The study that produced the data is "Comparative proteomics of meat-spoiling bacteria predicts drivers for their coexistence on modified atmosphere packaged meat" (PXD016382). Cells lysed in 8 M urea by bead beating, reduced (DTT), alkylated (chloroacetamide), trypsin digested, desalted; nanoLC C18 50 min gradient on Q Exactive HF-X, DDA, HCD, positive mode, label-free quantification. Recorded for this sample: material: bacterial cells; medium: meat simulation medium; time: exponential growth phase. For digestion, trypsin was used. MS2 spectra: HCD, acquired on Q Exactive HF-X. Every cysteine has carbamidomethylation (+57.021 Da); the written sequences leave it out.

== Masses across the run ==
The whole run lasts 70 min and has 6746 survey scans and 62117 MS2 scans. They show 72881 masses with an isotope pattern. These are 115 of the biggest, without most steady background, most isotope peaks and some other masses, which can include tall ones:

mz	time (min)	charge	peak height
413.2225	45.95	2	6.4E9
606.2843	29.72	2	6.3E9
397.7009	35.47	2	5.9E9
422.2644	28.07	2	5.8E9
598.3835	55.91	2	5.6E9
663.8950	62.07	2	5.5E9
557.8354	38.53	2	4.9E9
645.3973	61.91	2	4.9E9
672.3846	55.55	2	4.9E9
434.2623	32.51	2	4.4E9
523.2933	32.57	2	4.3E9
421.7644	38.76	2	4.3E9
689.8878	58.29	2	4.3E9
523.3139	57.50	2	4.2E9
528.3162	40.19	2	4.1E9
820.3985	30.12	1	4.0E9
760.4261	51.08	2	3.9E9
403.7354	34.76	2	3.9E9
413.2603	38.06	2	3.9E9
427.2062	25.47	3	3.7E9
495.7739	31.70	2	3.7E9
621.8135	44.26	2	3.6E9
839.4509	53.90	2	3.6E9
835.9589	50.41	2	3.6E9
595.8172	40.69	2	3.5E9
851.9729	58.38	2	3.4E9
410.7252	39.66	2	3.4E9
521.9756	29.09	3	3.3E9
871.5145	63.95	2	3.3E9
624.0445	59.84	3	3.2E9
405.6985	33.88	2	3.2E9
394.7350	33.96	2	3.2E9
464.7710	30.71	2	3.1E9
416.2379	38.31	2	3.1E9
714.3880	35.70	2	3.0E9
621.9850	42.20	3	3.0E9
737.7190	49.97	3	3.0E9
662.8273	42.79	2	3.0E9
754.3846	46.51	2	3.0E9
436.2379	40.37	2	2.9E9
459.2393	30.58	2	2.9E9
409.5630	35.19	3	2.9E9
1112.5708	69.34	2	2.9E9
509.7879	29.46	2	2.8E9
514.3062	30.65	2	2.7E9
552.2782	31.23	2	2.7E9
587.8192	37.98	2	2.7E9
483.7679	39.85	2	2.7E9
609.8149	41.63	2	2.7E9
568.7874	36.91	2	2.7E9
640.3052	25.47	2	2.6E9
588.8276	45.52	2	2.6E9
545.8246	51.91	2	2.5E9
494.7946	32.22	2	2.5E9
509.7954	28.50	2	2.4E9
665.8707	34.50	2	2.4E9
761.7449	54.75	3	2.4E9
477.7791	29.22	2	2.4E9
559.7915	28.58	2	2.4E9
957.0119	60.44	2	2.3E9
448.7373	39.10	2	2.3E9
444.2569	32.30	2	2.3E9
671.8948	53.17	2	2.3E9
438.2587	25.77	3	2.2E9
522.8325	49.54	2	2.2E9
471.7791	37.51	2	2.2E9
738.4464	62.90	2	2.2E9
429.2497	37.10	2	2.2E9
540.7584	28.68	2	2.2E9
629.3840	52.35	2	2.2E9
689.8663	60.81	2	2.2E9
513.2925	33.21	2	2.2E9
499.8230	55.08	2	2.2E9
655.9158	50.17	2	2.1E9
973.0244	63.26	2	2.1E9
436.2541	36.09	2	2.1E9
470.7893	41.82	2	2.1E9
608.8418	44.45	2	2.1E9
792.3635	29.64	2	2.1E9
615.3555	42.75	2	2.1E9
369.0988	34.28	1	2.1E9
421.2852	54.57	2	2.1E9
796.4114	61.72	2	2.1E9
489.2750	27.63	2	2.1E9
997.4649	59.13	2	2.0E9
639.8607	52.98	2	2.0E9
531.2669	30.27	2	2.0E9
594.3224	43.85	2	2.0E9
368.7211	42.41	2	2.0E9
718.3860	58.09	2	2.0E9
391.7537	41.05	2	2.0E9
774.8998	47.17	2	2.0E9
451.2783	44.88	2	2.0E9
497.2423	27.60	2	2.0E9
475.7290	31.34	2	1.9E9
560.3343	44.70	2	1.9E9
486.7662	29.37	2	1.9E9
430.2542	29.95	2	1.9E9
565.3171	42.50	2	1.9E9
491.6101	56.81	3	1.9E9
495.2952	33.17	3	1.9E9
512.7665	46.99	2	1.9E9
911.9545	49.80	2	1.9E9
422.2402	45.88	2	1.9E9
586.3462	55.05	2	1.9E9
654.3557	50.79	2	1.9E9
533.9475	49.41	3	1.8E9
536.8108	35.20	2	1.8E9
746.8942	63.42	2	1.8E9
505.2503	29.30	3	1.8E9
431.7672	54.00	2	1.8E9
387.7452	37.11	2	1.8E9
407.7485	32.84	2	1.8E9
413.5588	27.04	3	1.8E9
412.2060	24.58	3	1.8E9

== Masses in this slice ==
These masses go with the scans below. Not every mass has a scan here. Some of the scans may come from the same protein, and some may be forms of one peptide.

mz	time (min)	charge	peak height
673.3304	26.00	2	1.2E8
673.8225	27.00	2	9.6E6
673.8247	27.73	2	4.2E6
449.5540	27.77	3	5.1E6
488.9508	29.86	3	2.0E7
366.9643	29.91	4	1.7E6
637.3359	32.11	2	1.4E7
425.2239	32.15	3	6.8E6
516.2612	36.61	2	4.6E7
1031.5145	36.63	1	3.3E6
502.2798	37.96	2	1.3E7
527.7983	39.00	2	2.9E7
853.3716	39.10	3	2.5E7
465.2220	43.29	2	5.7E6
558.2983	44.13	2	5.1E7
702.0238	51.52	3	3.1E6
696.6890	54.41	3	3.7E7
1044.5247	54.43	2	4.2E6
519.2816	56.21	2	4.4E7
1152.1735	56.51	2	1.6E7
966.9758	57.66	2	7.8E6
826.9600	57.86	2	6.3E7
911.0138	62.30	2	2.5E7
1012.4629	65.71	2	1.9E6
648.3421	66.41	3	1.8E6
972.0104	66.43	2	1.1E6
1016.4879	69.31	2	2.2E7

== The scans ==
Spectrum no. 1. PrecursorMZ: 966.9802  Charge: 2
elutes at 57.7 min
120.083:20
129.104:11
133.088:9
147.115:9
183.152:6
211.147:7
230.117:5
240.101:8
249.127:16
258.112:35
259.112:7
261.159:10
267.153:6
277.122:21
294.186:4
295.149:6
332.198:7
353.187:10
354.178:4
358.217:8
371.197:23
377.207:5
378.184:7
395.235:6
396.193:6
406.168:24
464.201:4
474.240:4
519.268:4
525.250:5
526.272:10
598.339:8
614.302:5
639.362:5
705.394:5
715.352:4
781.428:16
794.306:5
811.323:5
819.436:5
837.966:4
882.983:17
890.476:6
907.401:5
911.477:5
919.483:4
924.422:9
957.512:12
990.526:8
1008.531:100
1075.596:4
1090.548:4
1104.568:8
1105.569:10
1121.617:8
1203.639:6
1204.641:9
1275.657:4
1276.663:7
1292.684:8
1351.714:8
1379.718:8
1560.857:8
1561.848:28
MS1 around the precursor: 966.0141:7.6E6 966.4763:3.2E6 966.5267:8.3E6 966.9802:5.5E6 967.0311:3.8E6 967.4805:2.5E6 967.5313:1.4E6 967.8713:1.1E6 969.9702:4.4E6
Ranking:
1. FEEFSGNIPGSGALMTFK as its M+1 isotope	firm
Peak labels:
y1 147.115
y2 294.186
y3 395.235
y4 526.272
y5 639.362
y9 911.477
y10 1008.531
y11 1121.617
y13 1292.684
y14 1379.718
b2 277.122
b3 406.168
b8 924.422
y1-H2O 129.104
y10-H2O 990.526
y13-NH3 1275.657
b2-H2O 259.112
b7-NH3 794.306
b8-NH3 907.401
a2 249.127
int. IP-CO 183.152
int. IP 211.147
imm. F 120.083
y13-NH3 13C 1276.663

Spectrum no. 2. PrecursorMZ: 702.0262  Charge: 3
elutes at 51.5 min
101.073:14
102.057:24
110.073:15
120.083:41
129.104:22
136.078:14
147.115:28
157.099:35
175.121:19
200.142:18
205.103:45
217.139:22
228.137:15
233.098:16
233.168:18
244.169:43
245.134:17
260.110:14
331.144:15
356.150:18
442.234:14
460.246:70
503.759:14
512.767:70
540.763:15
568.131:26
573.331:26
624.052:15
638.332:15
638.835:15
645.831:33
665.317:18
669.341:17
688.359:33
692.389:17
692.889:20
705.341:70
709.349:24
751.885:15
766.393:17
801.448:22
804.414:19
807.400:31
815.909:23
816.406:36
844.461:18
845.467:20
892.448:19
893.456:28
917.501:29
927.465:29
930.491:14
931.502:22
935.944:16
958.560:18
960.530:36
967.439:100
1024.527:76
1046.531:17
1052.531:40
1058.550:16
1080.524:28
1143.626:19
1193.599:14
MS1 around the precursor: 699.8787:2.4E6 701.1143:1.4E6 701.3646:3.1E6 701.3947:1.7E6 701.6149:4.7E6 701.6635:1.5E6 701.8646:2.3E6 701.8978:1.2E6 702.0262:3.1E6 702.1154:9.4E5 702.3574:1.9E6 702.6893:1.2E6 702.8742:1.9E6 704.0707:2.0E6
Ranking:
1. RFEEFSGNIPGSGALM(+15.99)TFK	tentative
Peak labels:
y1 147.115
y9 927.465
y10 1024.527
y10²⁺ 512.767
b8 967.439
b9 1080.524
b9²⁺ 540.763
y1-H2O 129.104
y5-NH3 638.332
y7-NH3 766.393
y10-CH4SO 960.530
y10-H2O²⁺ 503.759
p²⁺ 1052.531
imm. E 102.057
imm. F 120.083

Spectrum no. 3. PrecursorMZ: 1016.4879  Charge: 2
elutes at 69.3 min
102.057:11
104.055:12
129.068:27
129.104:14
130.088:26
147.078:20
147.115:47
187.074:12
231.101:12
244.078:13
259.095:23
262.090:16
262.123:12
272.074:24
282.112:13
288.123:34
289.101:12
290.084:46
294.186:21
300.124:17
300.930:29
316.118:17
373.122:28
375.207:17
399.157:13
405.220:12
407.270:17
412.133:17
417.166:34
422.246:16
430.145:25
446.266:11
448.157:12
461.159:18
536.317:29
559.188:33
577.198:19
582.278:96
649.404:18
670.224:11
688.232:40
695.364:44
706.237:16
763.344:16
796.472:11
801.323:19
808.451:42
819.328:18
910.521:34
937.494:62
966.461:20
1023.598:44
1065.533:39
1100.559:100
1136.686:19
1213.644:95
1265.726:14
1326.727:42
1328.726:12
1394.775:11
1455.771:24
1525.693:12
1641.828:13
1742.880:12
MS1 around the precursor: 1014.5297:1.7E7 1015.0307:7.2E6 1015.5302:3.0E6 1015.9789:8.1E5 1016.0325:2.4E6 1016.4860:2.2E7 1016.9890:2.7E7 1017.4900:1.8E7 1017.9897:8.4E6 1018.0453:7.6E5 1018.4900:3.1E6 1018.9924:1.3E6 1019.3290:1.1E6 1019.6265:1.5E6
Ranking:
1. ECTGEEILYELICQFK	firm
Peak labels:
y1 147.115
y2 294.186
y3 422.246
y4 582.278
y5 695.364
y6 808.451
y7 937.494
y8 1100.559
y9 1213.644
y10 1326.727
y11 1455.771
y13 1641.828
y14 1742.880
b2 290.084
b4 448.157
b5 577.198
b6 706.237
b7 819.328
y1-H2O 129.104
y1-NH3 130.088
y3-NH3 405.220
b2-H2O 272.074
b3-H2O 373.122
b4-H2O 430.145
b5-H2O 559.188
b6-H2O 688.232
b7-H2O 801.323
a1 102.057
a2 262.090
int. GE 187.074
int. EE-CO 231.101
int. EE 259.095
int. TGE 288.123
int. CQ 289.101
int. GEE 316.118
int. TGEE 417.166

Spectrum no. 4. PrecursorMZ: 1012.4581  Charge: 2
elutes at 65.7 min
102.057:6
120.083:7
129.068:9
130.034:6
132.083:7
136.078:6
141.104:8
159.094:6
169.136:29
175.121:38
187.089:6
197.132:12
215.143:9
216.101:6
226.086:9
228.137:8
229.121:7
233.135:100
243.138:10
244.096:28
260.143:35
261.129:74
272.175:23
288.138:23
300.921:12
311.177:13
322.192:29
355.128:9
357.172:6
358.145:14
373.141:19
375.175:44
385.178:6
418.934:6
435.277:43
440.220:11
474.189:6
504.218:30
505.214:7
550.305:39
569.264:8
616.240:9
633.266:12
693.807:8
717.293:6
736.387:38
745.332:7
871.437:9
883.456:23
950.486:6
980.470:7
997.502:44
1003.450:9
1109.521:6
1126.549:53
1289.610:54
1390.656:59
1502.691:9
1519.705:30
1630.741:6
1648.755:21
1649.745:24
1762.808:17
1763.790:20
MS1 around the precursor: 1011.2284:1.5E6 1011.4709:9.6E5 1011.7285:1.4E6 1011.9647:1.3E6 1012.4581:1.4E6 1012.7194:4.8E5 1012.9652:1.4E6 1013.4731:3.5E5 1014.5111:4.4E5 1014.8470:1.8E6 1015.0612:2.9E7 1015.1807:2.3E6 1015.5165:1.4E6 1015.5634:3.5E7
Ranking:
1. M(+15.99)LNEETYENFWDLFR as its M+1 isotope	firm
Peak labels:
y1 175.121
y2 322.192
y3 435.277
y4 550.305
y5 736.387
y6 883.456
y7 997.502
y8 1126.549
y9 1289.610
y10 1390.656
y11 1519.705
y12 1648.755
y13 1762.808
b2 261.129
b3 375.175
b4 504.218
b5 633.266
y7-NH3 980.470
y8-NH3 1109.521
y11-NH3 1502.691
y12-H2O 1630.741
b2-CH4SO 197.132
b3-CH4SO 311.177
b3-NH3 358.145
b4-CH4SO 440.220
b5-CH4SO 569.264
b5-NH3 616.240
b6-NH3 717.293
a2 233.135
p-NH3²⁺ 1003.450
int. NE-CO 216.101
int. NE-H2O 226.086
int. LN 228.137
int. DL 229.121
int. NE 244.096
int. NEE-H2O 355.128
int. NEE 373.141
int. NEET 474.189
imm. E 102.057
imm. F 120.083
imm. Y 136.078
imm. W 159.094
y12 13C 1649.745

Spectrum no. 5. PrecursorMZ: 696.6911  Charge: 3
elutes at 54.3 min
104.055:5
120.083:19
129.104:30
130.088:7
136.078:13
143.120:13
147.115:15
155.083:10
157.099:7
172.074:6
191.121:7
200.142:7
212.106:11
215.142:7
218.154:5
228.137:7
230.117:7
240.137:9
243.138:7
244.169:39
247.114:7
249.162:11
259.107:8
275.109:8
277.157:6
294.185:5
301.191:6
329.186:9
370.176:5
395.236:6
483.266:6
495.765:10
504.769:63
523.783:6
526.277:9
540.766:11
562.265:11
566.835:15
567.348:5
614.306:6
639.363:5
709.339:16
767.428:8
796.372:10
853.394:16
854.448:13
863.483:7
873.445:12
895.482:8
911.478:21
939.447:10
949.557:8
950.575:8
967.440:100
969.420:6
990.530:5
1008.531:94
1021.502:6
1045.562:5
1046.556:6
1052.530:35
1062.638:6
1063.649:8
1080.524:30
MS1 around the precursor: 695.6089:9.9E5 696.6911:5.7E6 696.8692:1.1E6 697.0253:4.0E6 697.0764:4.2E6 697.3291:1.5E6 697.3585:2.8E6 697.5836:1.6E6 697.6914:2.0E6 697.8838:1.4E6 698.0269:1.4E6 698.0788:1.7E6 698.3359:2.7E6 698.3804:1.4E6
Ranking:
1. RFEEFSGNIPGSGALMTFK	firm
Peak labels:
y1 147.115
y2 294.185
y3 395.236
y4 526.277
y5 639.363
y7 767.428
y8 854.448
y9 911.478
y10 1008.531
y10²⁺ 504.769
b4 562.265
b5 709.339
b6 796.372
b7 853.394
b8 967.440
b9 1080.524
b9²⁺ 540.766
y1-H2O 129.104
y1-NH3 130.088
y2-NH3 277.157
y10-H2O²⁺ 495.765
a8 939.447
a9 1052.530
int. PG 155.083
int. GN 172.074
int. NI-CO 200.142
int. NI 228.137
int. SGN 259.107
int. SGAL 329.186
int. PGSGA 370.176
int. PGSGAL 483.266
imm. M 104.055
imm. F 120.083

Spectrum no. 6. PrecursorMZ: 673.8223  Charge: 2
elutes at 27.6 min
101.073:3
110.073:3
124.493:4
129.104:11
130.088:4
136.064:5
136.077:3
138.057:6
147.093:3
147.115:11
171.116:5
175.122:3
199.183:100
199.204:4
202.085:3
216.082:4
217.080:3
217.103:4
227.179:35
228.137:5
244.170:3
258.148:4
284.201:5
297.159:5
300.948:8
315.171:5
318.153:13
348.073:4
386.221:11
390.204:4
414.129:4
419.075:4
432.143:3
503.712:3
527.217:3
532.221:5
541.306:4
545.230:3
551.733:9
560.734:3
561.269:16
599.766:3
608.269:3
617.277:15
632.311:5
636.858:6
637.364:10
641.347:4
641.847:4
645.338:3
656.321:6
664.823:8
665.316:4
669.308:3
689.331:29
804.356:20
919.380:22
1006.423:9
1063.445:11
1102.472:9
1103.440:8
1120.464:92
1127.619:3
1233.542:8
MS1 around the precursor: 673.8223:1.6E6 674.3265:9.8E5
Ranking:
1. ILGGSN(+0.98)DGAGNNEK	firm
Peak labels:
y1 147.115
y3 390.204
y5 561.269
y6 632.311
y7 689.331
y8 804.356
y9 919.380
y10 1006.423
y10²⁺ 503.712
y11 1063.445
y11²⁺ 532.221
y12 1120.464
y12²⁺ 560.734
y13 1233.542
y13²⁺ 617.277
b2 227.179
b3 284.201
y1-H2O 129.104
y1-NH3 130.088
y2-H2O 258.148
y12-H2O 1102.472
y12-NH3 1103.440
y12-H2O²⁺ 551.733
y13-H2O²⁺ 608.269
a2 199.183
p-H2O²⁺ 664.823
p-NH3²⁺ 665.316
int. LG 171.116
int. GGS 202.085
int. LGG 228.137
int. LGGS 315.171

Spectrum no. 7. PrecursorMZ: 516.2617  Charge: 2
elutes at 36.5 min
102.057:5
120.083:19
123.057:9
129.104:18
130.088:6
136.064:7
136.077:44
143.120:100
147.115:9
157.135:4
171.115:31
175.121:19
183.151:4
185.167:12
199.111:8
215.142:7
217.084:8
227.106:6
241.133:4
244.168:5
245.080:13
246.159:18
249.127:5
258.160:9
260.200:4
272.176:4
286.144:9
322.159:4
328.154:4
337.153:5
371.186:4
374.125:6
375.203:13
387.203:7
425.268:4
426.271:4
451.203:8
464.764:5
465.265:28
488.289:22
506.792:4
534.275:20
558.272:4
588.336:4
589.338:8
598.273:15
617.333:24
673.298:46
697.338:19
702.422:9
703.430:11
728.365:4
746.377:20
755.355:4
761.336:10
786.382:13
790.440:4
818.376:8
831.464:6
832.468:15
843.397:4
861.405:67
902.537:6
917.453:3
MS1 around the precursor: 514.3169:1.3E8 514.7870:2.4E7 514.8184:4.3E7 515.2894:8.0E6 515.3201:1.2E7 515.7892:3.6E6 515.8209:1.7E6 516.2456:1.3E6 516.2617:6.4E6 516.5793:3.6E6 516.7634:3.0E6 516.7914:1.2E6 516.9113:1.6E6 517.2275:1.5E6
Ranking:
1. GIDEEIEAR	firm
Peak labels:
y1 175.121
y2 246.159
y3 375.203
y4 488.289
y5 617.333
y6 746.377
y7 861.405
b2 171.115
b3 286.144
y6-H2O 728.365
y7-H2O 843.397
a2 143.120
int. DEE 374.125
imm. E 102.057

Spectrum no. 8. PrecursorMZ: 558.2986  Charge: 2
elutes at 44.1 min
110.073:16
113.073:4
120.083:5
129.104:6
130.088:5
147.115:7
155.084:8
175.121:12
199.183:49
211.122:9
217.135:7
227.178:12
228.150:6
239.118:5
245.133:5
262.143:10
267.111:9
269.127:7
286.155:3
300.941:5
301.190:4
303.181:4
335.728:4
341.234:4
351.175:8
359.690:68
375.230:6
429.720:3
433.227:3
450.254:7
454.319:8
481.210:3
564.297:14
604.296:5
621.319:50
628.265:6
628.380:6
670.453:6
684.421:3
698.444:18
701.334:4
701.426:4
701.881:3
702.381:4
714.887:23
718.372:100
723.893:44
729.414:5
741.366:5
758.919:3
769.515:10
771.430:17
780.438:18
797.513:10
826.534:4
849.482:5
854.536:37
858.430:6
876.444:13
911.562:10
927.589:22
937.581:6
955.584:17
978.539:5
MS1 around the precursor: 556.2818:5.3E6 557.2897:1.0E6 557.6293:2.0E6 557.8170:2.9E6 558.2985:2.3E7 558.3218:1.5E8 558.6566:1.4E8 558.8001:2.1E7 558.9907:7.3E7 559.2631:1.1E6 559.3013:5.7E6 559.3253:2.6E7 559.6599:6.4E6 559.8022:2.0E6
Ranking:
1. HEVDFILDK	good
Peak labels:
y1 147.115
y2 262.143
y3 375.230
y7 849.482
b2 267.111
b4 481.210
b6 741.366
y1-H2O 129.104
y1-NH3 130.088
a2 239.118
imm. H 110.073
imm. F 120.083
Probable co-eluting peptide: IIARPFVGTPGNFQR, charge 3, m/z 558.32; its peaks: y1 175.121, b2 227.178, y2 303.181, y3 450.254, b4 454.319, y4 564.297, y5 621.319, b6 698.444, y6 718.372, b7 797.513, b8 854.536, y8 876.444, b9 955.584

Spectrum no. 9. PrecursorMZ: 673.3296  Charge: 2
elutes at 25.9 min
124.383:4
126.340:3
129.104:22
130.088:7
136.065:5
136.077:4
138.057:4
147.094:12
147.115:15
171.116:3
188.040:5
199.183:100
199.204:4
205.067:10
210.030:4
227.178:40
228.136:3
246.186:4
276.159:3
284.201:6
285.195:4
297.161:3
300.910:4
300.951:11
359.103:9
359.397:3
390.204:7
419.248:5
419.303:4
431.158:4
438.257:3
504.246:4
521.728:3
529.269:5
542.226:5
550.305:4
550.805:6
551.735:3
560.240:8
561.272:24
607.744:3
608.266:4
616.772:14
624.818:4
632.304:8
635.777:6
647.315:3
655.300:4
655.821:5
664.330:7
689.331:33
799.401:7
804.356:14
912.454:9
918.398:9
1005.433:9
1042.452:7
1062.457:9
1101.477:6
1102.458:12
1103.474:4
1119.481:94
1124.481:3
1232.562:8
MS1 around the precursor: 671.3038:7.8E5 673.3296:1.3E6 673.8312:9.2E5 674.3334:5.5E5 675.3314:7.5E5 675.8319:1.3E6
Against scan 6, this peptide measures about 0.99 Da lighter. Recurring here: that scan's b2, b3, y1, y3, y5, y6, y7 and y8. Shifted by that mass, divided by the ion's charge: scan 6's y9 to 918.398, y10 to 1005.433, y11 to 1062.457, y12 to 1119.481, y12²⁺ to 560.240.
Ranking:
1. ILGGSNDGAGNNEK	firm
Peak labels:
y1 147.115
y2 276.159
y3 390.204
y4 504.246
y5 561.272
y6 632.304
y7 689.331
y8 804.356
y9 918.398
y10 1005.433
y11 1062.457
y12 1119.481
y12²⁺ 560.240
y13 1232.562
b2 227.178
b3 284.201
y1-H2O 129.104
y1-NH3 130.088
y12-H2O 1101.477
y12-NH3 1102.458
y12-NH3²⁺ 551.735
y13-NH3²⁺ 608.266
a2 199.183
p-H2O²⁺ 664.330
int. LG 171.116
int. LGG 228.136

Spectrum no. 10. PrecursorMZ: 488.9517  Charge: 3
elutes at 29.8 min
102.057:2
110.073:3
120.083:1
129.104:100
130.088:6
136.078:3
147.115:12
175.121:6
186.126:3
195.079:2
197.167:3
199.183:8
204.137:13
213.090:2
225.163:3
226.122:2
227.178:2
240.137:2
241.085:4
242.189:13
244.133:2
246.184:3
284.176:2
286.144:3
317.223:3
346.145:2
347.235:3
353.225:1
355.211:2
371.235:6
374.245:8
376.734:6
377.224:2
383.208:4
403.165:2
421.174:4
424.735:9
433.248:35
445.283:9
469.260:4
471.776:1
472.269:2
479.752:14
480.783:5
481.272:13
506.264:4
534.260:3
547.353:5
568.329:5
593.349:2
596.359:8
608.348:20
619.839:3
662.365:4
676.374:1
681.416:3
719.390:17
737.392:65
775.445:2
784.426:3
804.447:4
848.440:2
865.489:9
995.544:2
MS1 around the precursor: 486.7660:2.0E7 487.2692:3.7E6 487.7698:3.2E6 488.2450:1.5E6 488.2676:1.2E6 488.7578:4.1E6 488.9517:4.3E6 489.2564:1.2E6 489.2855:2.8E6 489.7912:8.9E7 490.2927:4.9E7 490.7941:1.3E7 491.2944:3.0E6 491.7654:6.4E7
Ranking:
1. LIDKNAEIVNAHK	good
Peak labels:
y1 147.115
y2 284.176
y3 355.211
y4 469.260
y5 568.329
y6 681.416
y9 995.544
y11²⁺ 619.839
y12²⁺ 676.374
b2 227.178
b7 784.426
y1-H2O 129.104
y1-NH3 130.088
a2 199.183
imm. E 102.057
imm. H 110.073

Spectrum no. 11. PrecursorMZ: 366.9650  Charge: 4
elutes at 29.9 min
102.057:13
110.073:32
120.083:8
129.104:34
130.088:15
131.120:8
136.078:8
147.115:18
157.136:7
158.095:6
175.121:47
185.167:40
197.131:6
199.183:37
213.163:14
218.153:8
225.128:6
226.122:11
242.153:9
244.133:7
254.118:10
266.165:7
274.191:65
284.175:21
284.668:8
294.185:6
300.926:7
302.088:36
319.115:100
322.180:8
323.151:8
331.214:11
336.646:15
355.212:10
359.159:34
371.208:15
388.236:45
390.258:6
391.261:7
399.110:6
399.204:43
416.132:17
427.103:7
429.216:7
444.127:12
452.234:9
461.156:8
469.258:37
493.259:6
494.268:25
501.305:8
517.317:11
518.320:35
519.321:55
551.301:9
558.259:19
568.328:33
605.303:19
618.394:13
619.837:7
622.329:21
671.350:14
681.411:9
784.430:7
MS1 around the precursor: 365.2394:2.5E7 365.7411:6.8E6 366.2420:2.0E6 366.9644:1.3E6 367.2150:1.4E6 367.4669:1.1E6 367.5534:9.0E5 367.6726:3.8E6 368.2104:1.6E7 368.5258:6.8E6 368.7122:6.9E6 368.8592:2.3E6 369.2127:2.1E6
Same neutral mass as scan 10, in a different charge state and at about the same time. The peaks in common include that scan's b7, y1, y2, y3, y4, y5, y6 and y11²⁺.
Ranking:
1. LIDKNAEIVNAHK	firm
Peak labels:
y1 147.115
y2 284.175
y3 355.212
y4 469.258
y5 568.328
y5²⁺ 284.668
y6 681.411
y11²⁺ 619.837
b7 784.430
y1-H2O 129.104
y1-NH3 130.088
y2-H2O 266.165
y4-NH3 452.234
y5-NH3 551.301
a2 199.183
int. NAH 323.151
int. DKNA 429.216
imm. E 102.057
imm. H 110.073

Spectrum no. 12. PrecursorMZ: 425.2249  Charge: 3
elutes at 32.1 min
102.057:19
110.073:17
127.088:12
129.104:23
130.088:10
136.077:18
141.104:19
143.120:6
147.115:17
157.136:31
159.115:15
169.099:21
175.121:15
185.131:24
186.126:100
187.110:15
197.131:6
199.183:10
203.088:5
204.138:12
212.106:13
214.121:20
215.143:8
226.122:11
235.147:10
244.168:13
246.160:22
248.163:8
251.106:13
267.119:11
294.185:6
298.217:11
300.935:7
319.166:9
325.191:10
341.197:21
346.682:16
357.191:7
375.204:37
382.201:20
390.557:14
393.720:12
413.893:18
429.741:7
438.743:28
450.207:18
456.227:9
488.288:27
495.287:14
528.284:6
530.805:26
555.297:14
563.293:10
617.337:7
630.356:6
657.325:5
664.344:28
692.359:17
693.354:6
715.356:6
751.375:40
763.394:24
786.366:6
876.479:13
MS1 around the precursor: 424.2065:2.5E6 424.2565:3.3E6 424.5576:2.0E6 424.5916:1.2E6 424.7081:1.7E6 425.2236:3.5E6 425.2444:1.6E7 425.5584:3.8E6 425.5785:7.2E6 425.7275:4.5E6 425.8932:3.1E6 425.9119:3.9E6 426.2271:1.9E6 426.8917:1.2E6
Against scan 7, the neutral mass is about 242.14 Da heavier. Recurring here: that scan's y1, y2, y3, y4 and y5. Shifted by that mass: that scan's b3 to 528.284 (b5 here).
Ranking:
1. NKGIDEEIEAR	good
Peak labels:
y1 175.121
y2 246.160
y3 375.204
y4 488.288
y5 617.337
b5 528.284
b6 657.325
b7 786.366
y3-H2O 357.191
b2-NH3 226.122
imm. E 102.057
Probable co-eluting peptide: NVAIIAHVDHGK, charge 3, m/z 425.24; its peaks: y1 147.115, y2 204.138, b2 214.121, y3 341.197, y4 456.227, y5 555.297, y6 692.359, y7 763.394, y8 876.479

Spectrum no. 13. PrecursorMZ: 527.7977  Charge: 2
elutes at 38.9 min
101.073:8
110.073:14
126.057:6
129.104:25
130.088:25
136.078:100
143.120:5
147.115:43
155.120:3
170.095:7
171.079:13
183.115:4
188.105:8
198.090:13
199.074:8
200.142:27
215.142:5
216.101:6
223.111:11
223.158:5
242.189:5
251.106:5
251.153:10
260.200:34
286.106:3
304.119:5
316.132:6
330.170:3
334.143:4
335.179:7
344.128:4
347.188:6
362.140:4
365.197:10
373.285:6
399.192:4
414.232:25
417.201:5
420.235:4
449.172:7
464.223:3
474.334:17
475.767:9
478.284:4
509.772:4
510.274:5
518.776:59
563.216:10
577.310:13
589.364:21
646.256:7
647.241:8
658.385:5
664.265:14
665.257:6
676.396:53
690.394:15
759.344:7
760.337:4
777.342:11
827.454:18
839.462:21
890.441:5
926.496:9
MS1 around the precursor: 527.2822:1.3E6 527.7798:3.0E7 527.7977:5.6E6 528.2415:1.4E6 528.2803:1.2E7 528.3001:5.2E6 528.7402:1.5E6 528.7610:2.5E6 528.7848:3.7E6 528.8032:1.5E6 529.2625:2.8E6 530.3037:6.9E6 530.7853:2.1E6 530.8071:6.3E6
Ranking:
1. NIHIIEGMK	firm
Peak labels:
y1 147.115
y3 335.179
y4 464.223
y5 577.310
y6 690.394
y7 827.454
y7²⁺ 414.232
b3 365.197
b4 478.284
y1-H2O 129.104
y1-NH3 130.088
b3-H2O 347.188
a2 200.142
imm. H 110.073
Probable co-eluting peptide: QSYSDTILK, charge 2, m/z 527.78; its peaks: b2 216.101, y2 260.200, y3 373.285, y4 474.334, y5 589.364, y6 676.396, y7 839.462, y8 926.496

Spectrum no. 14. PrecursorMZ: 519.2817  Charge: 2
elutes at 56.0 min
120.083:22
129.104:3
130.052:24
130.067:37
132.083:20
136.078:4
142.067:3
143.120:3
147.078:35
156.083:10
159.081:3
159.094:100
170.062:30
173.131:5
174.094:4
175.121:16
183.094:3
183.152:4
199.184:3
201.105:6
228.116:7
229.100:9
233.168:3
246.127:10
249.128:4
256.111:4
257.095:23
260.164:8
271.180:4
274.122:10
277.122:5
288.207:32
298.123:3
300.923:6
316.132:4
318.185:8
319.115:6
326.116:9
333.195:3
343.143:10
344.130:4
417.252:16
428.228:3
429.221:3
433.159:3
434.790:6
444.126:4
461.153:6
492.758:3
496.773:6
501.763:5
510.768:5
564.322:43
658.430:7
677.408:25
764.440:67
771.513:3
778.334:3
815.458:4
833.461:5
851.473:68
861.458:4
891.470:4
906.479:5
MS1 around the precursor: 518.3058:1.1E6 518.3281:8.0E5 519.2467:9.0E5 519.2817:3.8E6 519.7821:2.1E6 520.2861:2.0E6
Ranking:
1. WSSLFELR	firm
Peak labels:
y1 175.121
y2 288.207
y3 417.252
y4 564.322
y5 677.408
y6 764.440
y7 851.473
b2 274.122
y2-NH3 271.180
y7-H2O 833.461
b2-H2O 256.111
b3-H2O 343.143
a2 246.127
p-NH3²⁺ 510.768
int. FE-CO 249.128
int. FE 277.122
imm. F 120.083
imm. W 159.094

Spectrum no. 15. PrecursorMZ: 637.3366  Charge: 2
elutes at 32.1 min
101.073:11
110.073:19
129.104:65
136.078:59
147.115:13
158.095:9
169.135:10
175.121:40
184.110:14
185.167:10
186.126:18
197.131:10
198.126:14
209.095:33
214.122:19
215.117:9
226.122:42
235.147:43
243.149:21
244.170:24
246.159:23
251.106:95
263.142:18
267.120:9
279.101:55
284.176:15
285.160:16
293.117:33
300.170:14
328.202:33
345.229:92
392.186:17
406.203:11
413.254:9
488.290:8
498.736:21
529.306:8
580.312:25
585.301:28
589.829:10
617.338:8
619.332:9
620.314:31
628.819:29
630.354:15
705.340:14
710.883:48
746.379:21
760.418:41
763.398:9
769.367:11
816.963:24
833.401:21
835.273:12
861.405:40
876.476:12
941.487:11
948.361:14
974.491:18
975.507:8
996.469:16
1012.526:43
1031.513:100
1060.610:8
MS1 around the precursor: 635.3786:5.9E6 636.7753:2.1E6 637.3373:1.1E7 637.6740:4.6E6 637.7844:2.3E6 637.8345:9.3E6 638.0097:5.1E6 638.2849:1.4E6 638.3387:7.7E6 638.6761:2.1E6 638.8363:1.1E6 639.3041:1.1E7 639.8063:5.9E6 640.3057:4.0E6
The same neutral mass as scan 12, in a different charge state and at about the same time. The peaks in common include that scan's y1, y2, y4 and y5.
Ranking:
1. NKGIDEEIEAR	good
Peak labels:
y1 175.121
y2 246.159
y4 488.290
y5 617.338
y6 746.379
y7 861.405
y8 974.491
y9 1031.513
y10²⁺ 580.312
b2 243.149
b3 300.170
b4 413.254
y1-NH3 158.095
b2-NH3 226.122
p-NH3²⁺ 628.819

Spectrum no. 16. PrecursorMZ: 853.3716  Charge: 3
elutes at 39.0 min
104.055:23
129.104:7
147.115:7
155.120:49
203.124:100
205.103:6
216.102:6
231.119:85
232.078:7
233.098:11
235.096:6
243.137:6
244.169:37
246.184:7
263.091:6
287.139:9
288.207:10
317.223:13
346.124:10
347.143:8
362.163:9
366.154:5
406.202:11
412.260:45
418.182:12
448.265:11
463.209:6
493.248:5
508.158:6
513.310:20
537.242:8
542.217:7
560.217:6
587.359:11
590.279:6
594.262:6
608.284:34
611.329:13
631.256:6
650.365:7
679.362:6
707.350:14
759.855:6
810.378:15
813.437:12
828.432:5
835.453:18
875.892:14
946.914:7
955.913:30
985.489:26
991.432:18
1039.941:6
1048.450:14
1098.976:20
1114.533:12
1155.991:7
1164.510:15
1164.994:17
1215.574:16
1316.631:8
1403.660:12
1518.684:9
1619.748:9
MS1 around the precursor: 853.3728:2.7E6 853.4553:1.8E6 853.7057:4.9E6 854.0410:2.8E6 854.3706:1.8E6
Ranking:
1. VMMTNACMTDSTTEGDYHTPAPK	firm
Peak labels:
y1 147.115
y2 244.169
y4 412.260
y5 513.310
y6 650.365
y7 813.437
y9 985.489
y9²⁺ 493.248
y10 1114.533
y11 1215.574
y12 1316.631
y13 1403.660
y14 1518.684
y14²⁺ 759.855
y15 1619.748
y15²⁺ 810.378
y16²⁺ 875.892
y17²⁺ 955.913
y18²⁺ 991.432
y19²⁺ 1048.450
y20²⁺ 1098.976
y21²⁺ 1164.510
b2 231.119
b3 362.163
b4 463.209
y1-H2O 129.104
y17-H2O²⁺ 946.914
y19-NH3²⁺ 1039.941
y21-NH3²⁺ 1155.991
a2 203.124
int. MT-CO 205.103
int. TN 216.102
int. AC 232.078
int. MT 233.098
int. MM-CO 235.096
int. MM 263.091
int. TNA 287.139
int. NAC 346.124
int. MTN 347.143
int. MTNA 418.182
int. CMTD 508.158
imm. M 104.055

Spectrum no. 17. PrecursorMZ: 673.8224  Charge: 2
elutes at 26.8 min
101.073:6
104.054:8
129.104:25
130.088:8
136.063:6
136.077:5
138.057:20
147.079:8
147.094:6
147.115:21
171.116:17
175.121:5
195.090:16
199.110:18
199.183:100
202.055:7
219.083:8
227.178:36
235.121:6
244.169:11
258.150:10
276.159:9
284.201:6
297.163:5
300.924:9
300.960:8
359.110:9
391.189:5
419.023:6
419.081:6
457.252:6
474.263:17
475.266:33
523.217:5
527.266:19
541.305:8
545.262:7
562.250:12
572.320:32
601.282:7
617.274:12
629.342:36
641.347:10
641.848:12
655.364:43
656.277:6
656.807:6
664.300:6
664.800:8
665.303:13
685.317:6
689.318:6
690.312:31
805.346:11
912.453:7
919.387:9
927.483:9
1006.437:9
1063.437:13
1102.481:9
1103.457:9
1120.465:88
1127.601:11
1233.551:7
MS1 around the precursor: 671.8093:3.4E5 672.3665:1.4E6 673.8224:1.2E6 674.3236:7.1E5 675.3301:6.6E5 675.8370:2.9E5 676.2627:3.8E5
The same precursor as scan 6. A modification may sit on another residue here, which would move the fragments between the two sites. Shared peaks include scan 6's b2, b3, y1, y9, y11, y12, y13 and y13²⁺.
Ranking:
1. ILGGSNDGAGNN(+0.98)EK	good
Peak labels:
y1 147.115
y2 276.159
y3 391.189
y5 562.250
y7 690.312
y8 805.346
y9 919.387
y11 1063.437
y12 1120.465
y13 1233.551
y13²⁺ 617.274
b2 227.178
b3 284.201
y1-H2O 129.104
y1-NH3 130.088
y2-H2O 258.150
y11-H2O²⁺ 523.217
a2 199.183
p-NH3²⁺ 665.303
int. LG 171.116

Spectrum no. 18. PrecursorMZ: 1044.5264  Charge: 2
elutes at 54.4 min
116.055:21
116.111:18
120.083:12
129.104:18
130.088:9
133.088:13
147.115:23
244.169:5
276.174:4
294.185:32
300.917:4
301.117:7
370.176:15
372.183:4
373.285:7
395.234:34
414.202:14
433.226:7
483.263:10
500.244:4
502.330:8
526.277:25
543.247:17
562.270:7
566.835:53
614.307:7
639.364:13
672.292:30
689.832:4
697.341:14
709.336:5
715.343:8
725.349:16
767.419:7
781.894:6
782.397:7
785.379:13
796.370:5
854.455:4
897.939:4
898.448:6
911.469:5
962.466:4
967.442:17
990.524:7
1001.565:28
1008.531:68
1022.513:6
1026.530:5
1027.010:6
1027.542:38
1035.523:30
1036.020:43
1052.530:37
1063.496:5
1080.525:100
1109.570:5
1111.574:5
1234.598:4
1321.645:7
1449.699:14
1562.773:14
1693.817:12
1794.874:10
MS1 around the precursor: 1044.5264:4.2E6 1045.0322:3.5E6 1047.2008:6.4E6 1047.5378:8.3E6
The same neutral mass as scan 5, at another charge and at about the same time. Shared peaks include that scan's y2, y3, y4, y5, y7, y8, y9 and y10.
Ranking:
1. RFEEFSGNIPGSGALMTFK	firm
Peak labels:
y1 147.115
y2 294.185
y3 395.234
y4 526.277
y5 639.364
y7 767.419
y8 854.455
y9 911.469
y10 1008.531
b3 433.226
b4 562.270
b5 709.336
b6 796.370
b8 967.442
b9 1080.525
b11 1234.598
b12 1321.645
b13²⁺ 689.832
b14 1449.699
b14²⁺ 725.349
b15 1562.773
b15²⁺ 781.894
b16 1693.817
b17 1794.874
b17²⁺ 897.939
y1-H2O 129.104
y1-NH3 130.088
y2-H2O 276.174
y10-H2O 990.524
b9-NH3 1063.496
b18-H2O²⁺ 962.466
a9 1052.530
p-H2O²⁺ 1035.523
p-NH3²⁺ 1036.020
int. PGSGA 370.176
int. PGSGAL 483.263
imm. F 120.083
b15²⁺ 13C 782.397
b17²⁺ 13C 898.448

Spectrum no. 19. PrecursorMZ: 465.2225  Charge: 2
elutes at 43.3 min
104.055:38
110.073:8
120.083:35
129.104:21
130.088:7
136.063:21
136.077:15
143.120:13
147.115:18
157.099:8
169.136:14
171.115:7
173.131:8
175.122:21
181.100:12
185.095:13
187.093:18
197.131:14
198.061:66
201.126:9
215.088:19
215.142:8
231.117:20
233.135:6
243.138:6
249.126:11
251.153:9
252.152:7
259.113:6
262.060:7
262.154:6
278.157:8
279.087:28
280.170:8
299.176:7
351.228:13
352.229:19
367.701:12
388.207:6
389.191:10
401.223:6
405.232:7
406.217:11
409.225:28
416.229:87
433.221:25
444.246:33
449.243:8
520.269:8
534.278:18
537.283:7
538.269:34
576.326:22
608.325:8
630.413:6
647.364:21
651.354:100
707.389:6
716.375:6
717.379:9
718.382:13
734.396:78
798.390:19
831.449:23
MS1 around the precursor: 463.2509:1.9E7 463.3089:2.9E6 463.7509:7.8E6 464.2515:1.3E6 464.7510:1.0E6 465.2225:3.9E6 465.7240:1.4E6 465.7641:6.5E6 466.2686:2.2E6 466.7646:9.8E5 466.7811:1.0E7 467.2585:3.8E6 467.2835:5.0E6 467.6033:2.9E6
Ranking:
1. MM(+15.99)LEFSR	good
Peak labels:
y1 175.122
y2 262.154
y3 409.225
y4 538.269
y5 651.354
y6 798.390
b2 279.087
b2-CH4SO 215.088
p-CH4SO²⁺ 433.221
imm. M 104.055
imm. F 120.083
Probable co-eluting peptide: VPSIEMVR, charge 2, m/z 465.76; its peaks: b2 197.131, y3 405.232, y4 534.278, y5 647.364, y6 734.396, y7 831.449

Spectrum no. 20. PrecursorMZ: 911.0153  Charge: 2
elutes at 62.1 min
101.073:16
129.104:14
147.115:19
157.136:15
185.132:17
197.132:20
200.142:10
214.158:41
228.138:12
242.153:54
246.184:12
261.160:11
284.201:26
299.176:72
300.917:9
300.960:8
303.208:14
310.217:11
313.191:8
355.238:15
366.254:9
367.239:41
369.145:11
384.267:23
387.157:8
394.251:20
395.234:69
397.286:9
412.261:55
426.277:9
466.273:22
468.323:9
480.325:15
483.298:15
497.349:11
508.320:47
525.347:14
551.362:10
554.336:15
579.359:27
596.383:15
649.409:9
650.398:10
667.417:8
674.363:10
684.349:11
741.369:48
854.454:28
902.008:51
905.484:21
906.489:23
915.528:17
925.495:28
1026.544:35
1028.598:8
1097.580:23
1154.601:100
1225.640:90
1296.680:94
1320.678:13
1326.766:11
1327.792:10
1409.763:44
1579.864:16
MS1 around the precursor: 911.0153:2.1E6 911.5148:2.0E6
Ranking:
1. QLGLLAAGATAIGSMYGVK	firm
Peak labels:
y1 147.115
y2 246.184
y3 303.208
y4 466.273
y6 684.349
y7 741.369
y8 854.454
y9 925.495
y10 1026.544
y11 1097.580
y12 1154.601
y13 1225.640
y14 1296.680
y15 1409.763
y17 1579.864
b2 242.153
b3 299.176
b4 412.261
b5 525.347
b6 596.383
b7 667.417
y1-H2O 129.104
b4-H2O 394.251
b4-NH3 395.234
b5-NH3 508.320
b6-NH3 579.359
b7-H2O 649.409
b7-NH3 650.398
a1 101.073
a2 214.158
a4 384.267
a5 497.349
p-H2O²⁺ 902.008
int. LA-CO 157.136
int. LA 185.132
int. LGL 284.201
int. LAAG 313.191
int. GLLA 355.238
int. LGLL 397.286

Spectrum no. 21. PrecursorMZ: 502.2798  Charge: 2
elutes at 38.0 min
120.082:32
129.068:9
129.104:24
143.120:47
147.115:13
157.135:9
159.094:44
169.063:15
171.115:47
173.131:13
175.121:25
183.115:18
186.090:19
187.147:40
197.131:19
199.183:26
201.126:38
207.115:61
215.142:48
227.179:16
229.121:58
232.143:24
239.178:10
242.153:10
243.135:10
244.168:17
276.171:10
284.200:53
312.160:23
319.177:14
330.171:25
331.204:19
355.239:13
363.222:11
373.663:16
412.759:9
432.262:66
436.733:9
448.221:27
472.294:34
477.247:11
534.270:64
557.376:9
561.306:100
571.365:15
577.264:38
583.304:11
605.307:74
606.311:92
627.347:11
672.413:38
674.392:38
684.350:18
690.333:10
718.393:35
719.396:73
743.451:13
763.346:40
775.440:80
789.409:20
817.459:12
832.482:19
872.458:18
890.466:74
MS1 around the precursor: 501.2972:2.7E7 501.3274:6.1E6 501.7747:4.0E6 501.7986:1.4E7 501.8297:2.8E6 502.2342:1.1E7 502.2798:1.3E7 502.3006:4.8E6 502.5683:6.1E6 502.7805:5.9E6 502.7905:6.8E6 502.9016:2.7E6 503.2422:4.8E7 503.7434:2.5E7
Ranking:
1. IDTLEGVTR	firm
Peak labels:
y1 175.121
y2 276.171
y4 432.262
y5 561.306
y6 674.392
y7 775.440
y8 890.466
b2 229.121
b3 330.171
y8-H2O 872.458
y8-H2O²⁺ 436.733
b3-H2O 312.160
a2 201.126
Probable co-eluting peptide: GIILAGGSGTR, charge 2, m/z 501.30; its peaks: b2 171.115, b3 284.200, y5 477.247, y6 534.270, y7 605.307, y8 718.393

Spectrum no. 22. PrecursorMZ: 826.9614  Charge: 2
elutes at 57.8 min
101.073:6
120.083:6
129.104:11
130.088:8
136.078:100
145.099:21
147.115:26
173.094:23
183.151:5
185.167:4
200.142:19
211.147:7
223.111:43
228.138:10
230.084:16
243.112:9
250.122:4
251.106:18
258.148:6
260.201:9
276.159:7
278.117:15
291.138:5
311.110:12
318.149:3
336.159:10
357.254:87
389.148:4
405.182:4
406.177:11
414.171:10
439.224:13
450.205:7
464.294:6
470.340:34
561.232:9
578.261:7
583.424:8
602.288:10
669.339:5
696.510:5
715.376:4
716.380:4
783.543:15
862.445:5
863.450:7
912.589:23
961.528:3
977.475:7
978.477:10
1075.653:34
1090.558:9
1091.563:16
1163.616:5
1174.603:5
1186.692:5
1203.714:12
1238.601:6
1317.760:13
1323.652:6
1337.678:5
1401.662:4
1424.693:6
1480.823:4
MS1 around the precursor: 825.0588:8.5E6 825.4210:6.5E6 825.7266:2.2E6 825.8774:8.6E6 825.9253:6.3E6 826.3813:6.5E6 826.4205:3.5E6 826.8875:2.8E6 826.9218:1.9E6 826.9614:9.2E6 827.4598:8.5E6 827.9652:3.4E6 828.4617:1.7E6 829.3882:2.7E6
Ranking:
1. TAYNQYESLILPLK	firm
Peak labels:
y1 147.115
y2 260.201
y3 357.254
y4 470.340
y5 583.424
y6 696.510
y7 783.543
y8 912.589
y9 1075.653
y10 1203.714
y11 1317.760
y12 1480.823
b2 173.094
b3 336.159
b4 450.205
b5 578.261
y1-H2O 129.104
y1-NH3 130.088
y10-NH3 1186.692
b3-H2O 318.149
b5-NH3 561.232
a2 145.099
int. LP-CO 183.151
int. LP 211.147
int. NQ 243.112
int. YN-CO 250.122
int. YN 278.117
int. YNQ 406.177
imm. Q 101.073
imm. Y 136.078
Probable co-eluting peptide: SYYM(+15.99)LDFLYYEK, charge 2, m/z 825.88; its peaks: b2 251.106, y2 276.159, b3 414.171, y3 439.224, y4 602.288, y5 715.376, y6 862.445, y7 977.475, y8 1090.558

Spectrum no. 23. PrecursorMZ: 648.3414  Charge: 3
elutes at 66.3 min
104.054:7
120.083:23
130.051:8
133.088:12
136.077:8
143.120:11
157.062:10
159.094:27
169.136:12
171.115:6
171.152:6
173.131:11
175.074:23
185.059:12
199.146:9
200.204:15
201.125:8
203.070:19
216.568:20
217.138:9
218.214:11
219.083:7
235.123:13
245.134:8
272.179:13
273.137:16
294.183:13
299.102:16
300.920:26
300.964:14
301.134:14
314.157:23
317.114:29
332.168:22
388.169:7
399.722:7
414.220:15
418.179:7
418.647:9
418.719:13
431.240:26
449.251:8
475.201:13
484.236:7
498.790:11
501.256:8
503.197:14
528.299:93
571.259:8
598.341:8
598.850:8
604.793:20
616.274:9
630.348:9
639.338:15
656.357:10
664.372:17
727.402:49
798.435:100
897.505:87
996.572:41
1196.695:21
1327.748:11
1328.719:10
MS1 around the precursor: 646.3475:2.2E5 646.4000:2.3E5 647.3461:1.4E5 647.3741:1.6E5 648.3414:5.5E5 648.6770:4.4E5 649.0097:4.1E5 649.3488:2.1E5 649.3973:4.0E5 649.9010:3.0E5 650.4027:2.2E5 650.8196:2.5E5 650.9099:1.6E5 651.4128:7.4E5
Ranking:
1. DSNWLMSIVVAAQPHFK	firm
Peak labels:
y2 294.183
y3 431.240
y4 528.299
y5 656.357
y6 727.402
y7 798.435
y7²⁺ 399.722
y8 897.505
y8²⁺ 449.251
y9 996.572
y9²⁺ 498.790
y11 1196.695
y11²⁺ 598.850
y12 1327.748
y12²⁺ 664.372
b2 203.070
b3 317.114
b4 503.197
b5 616.274
y3-NH3 414.220
y5-NH3 639.338
b2-H2O 185.059
b3-H2O 299.102
a2 175.074
a4 475.201
int. VA-CO 143.120
int. VA 171.115
int. VV-CO 171.152
int. SI-CO 173.131
int. VV 199.146
int. SI 201.125
int. LM-CO 217.138
int. MS 219.083
int. PH 235.123
int. LM 245.134
int. NW-CO 273.137
int. NW 301.134
int. LMS-H2O 314.157
int. LMS 332.168
imm. M 104.054
imm. F 120.083
imm. W 159.094

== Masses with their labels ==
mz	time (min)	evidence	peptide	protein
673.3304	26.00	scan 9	ILGGSNDGAGNNEK	Oleate hydratase (A0A7Z8G3I6)
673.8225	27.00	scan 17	ILGGSNDGAGNN(+0.98)EK	Oleate hydratase (A0A7Z8G3I6)
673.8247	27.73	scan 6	ILGGSN(+0.98)DGAGNNEK	Oleate hydratase (A0A7Z8G3I6)
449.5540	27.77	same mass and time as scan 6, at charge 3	ILGGSN(+0.98)DGAGNNEK	Oleate hydratase (A0A7Z8G3I6)
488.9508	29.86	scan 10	LIDKNAEIVNAHK	Oleate hydratase (A0A7Z8G3I6)
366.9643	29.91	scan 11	LIDKNAEIVNAHK	Oleate hydratase (A0A7Z8G3I6)
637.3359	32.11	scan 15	NKGIDEEIEAR	Oleate hydratase (A0A7Z8G3I6)
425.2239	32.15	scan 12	NKGIDEEIEAR	Oleate hydratase (A0A7Z8G3I6)
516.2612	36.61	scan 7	GIDEEIEAR	Oleate hydratase (A0A7Z8G3I6)
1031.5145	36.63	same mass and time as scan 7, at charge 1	GIDEEIEAR	Oleate hydratase (A0A7Z8G3I6)
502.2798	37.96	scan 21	IDTLEGVTR	Oleate hydratase (A0A7Z8G3I6)
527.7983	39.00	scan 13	NIHIIEGMK	Oleate hydratase (A0A7Z8G3I6)
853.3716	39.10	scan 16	VMMTNACMTDSTTEGDYHTPAPK	Oleate hydratase (A0A7Z8G3I6)
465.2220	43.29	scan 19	MM(+15.99)LEFSR	Oleate hydratase (A0A7Z8G3I6)
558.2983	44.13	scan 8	HEVDFILDK	Oleate hydratase (A0A7Z8G3I6)
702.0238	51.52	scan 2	RFEEFSGNIPGSGALM(+15.99)TFK (uncertain)	Oleate hydratase (A0A7Z8G3I6), if the peptide is right
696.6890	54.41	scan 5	RFEEFSGNIPGSGALMTFK	Oleate hydratase (A0A7Z8G3I6)
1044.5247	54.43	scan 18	RFEEFSGNIPGSGALMTFK	Oleate hydratase (A0A7Z8G3I6)
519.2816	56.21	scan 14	WSSLFELR	Oleate hydratase (A0A7Z8G3I6)
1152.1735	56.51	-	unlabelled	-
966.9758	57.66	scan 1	FEEFSGNIPGSGALMTFK as its M+1 isotope	Oleate hydratase (A0A7Z8G3I6)
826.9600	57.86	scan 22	TAYNQYESLILPLK	Oleate hydratase (A0A7Z8G3I6)
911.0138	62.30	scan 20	QLGLLAAGATAIGSMYGVK	Oleate hydratase (A0A7Z8G3I6)
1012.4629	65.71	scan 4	M(+15.99)LNEETYENFWDLFR as its M+1 isotope	Oleate hydratase (A0A7Z8G3I6)
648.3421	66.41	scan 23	DSNWLMSIVVAAQPHFK	Oleate hydratase (A0A7Z8G3I6)
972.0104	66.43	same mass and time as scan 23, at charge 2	DSNWLMSIVVAAQPHFK	Oleate hydratase (A0A7Z8G3I6)
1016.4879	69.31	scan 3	ECTGEEILYELICQFK	Oleate hydratase (A0A7Z8G3I6)

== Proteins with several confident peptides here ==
- Scans 1, 3, 4, 5, 6, 7, 8, 9, 10, 11, 12, 13, 14, 15, 16, 17, 18, 19, 20, 21, 22 and 23: 17 peptides of Oleate hydratase (CKN69_12290, A0A7Z8G3I6). These scans cover residues 5-23, 33-43, 76-98, 107-121, 152-164, 217-224, 230-259, 265-273, 307-329, 380-415 and 444-459 of its 565 residues. Scan 2 may belong here too.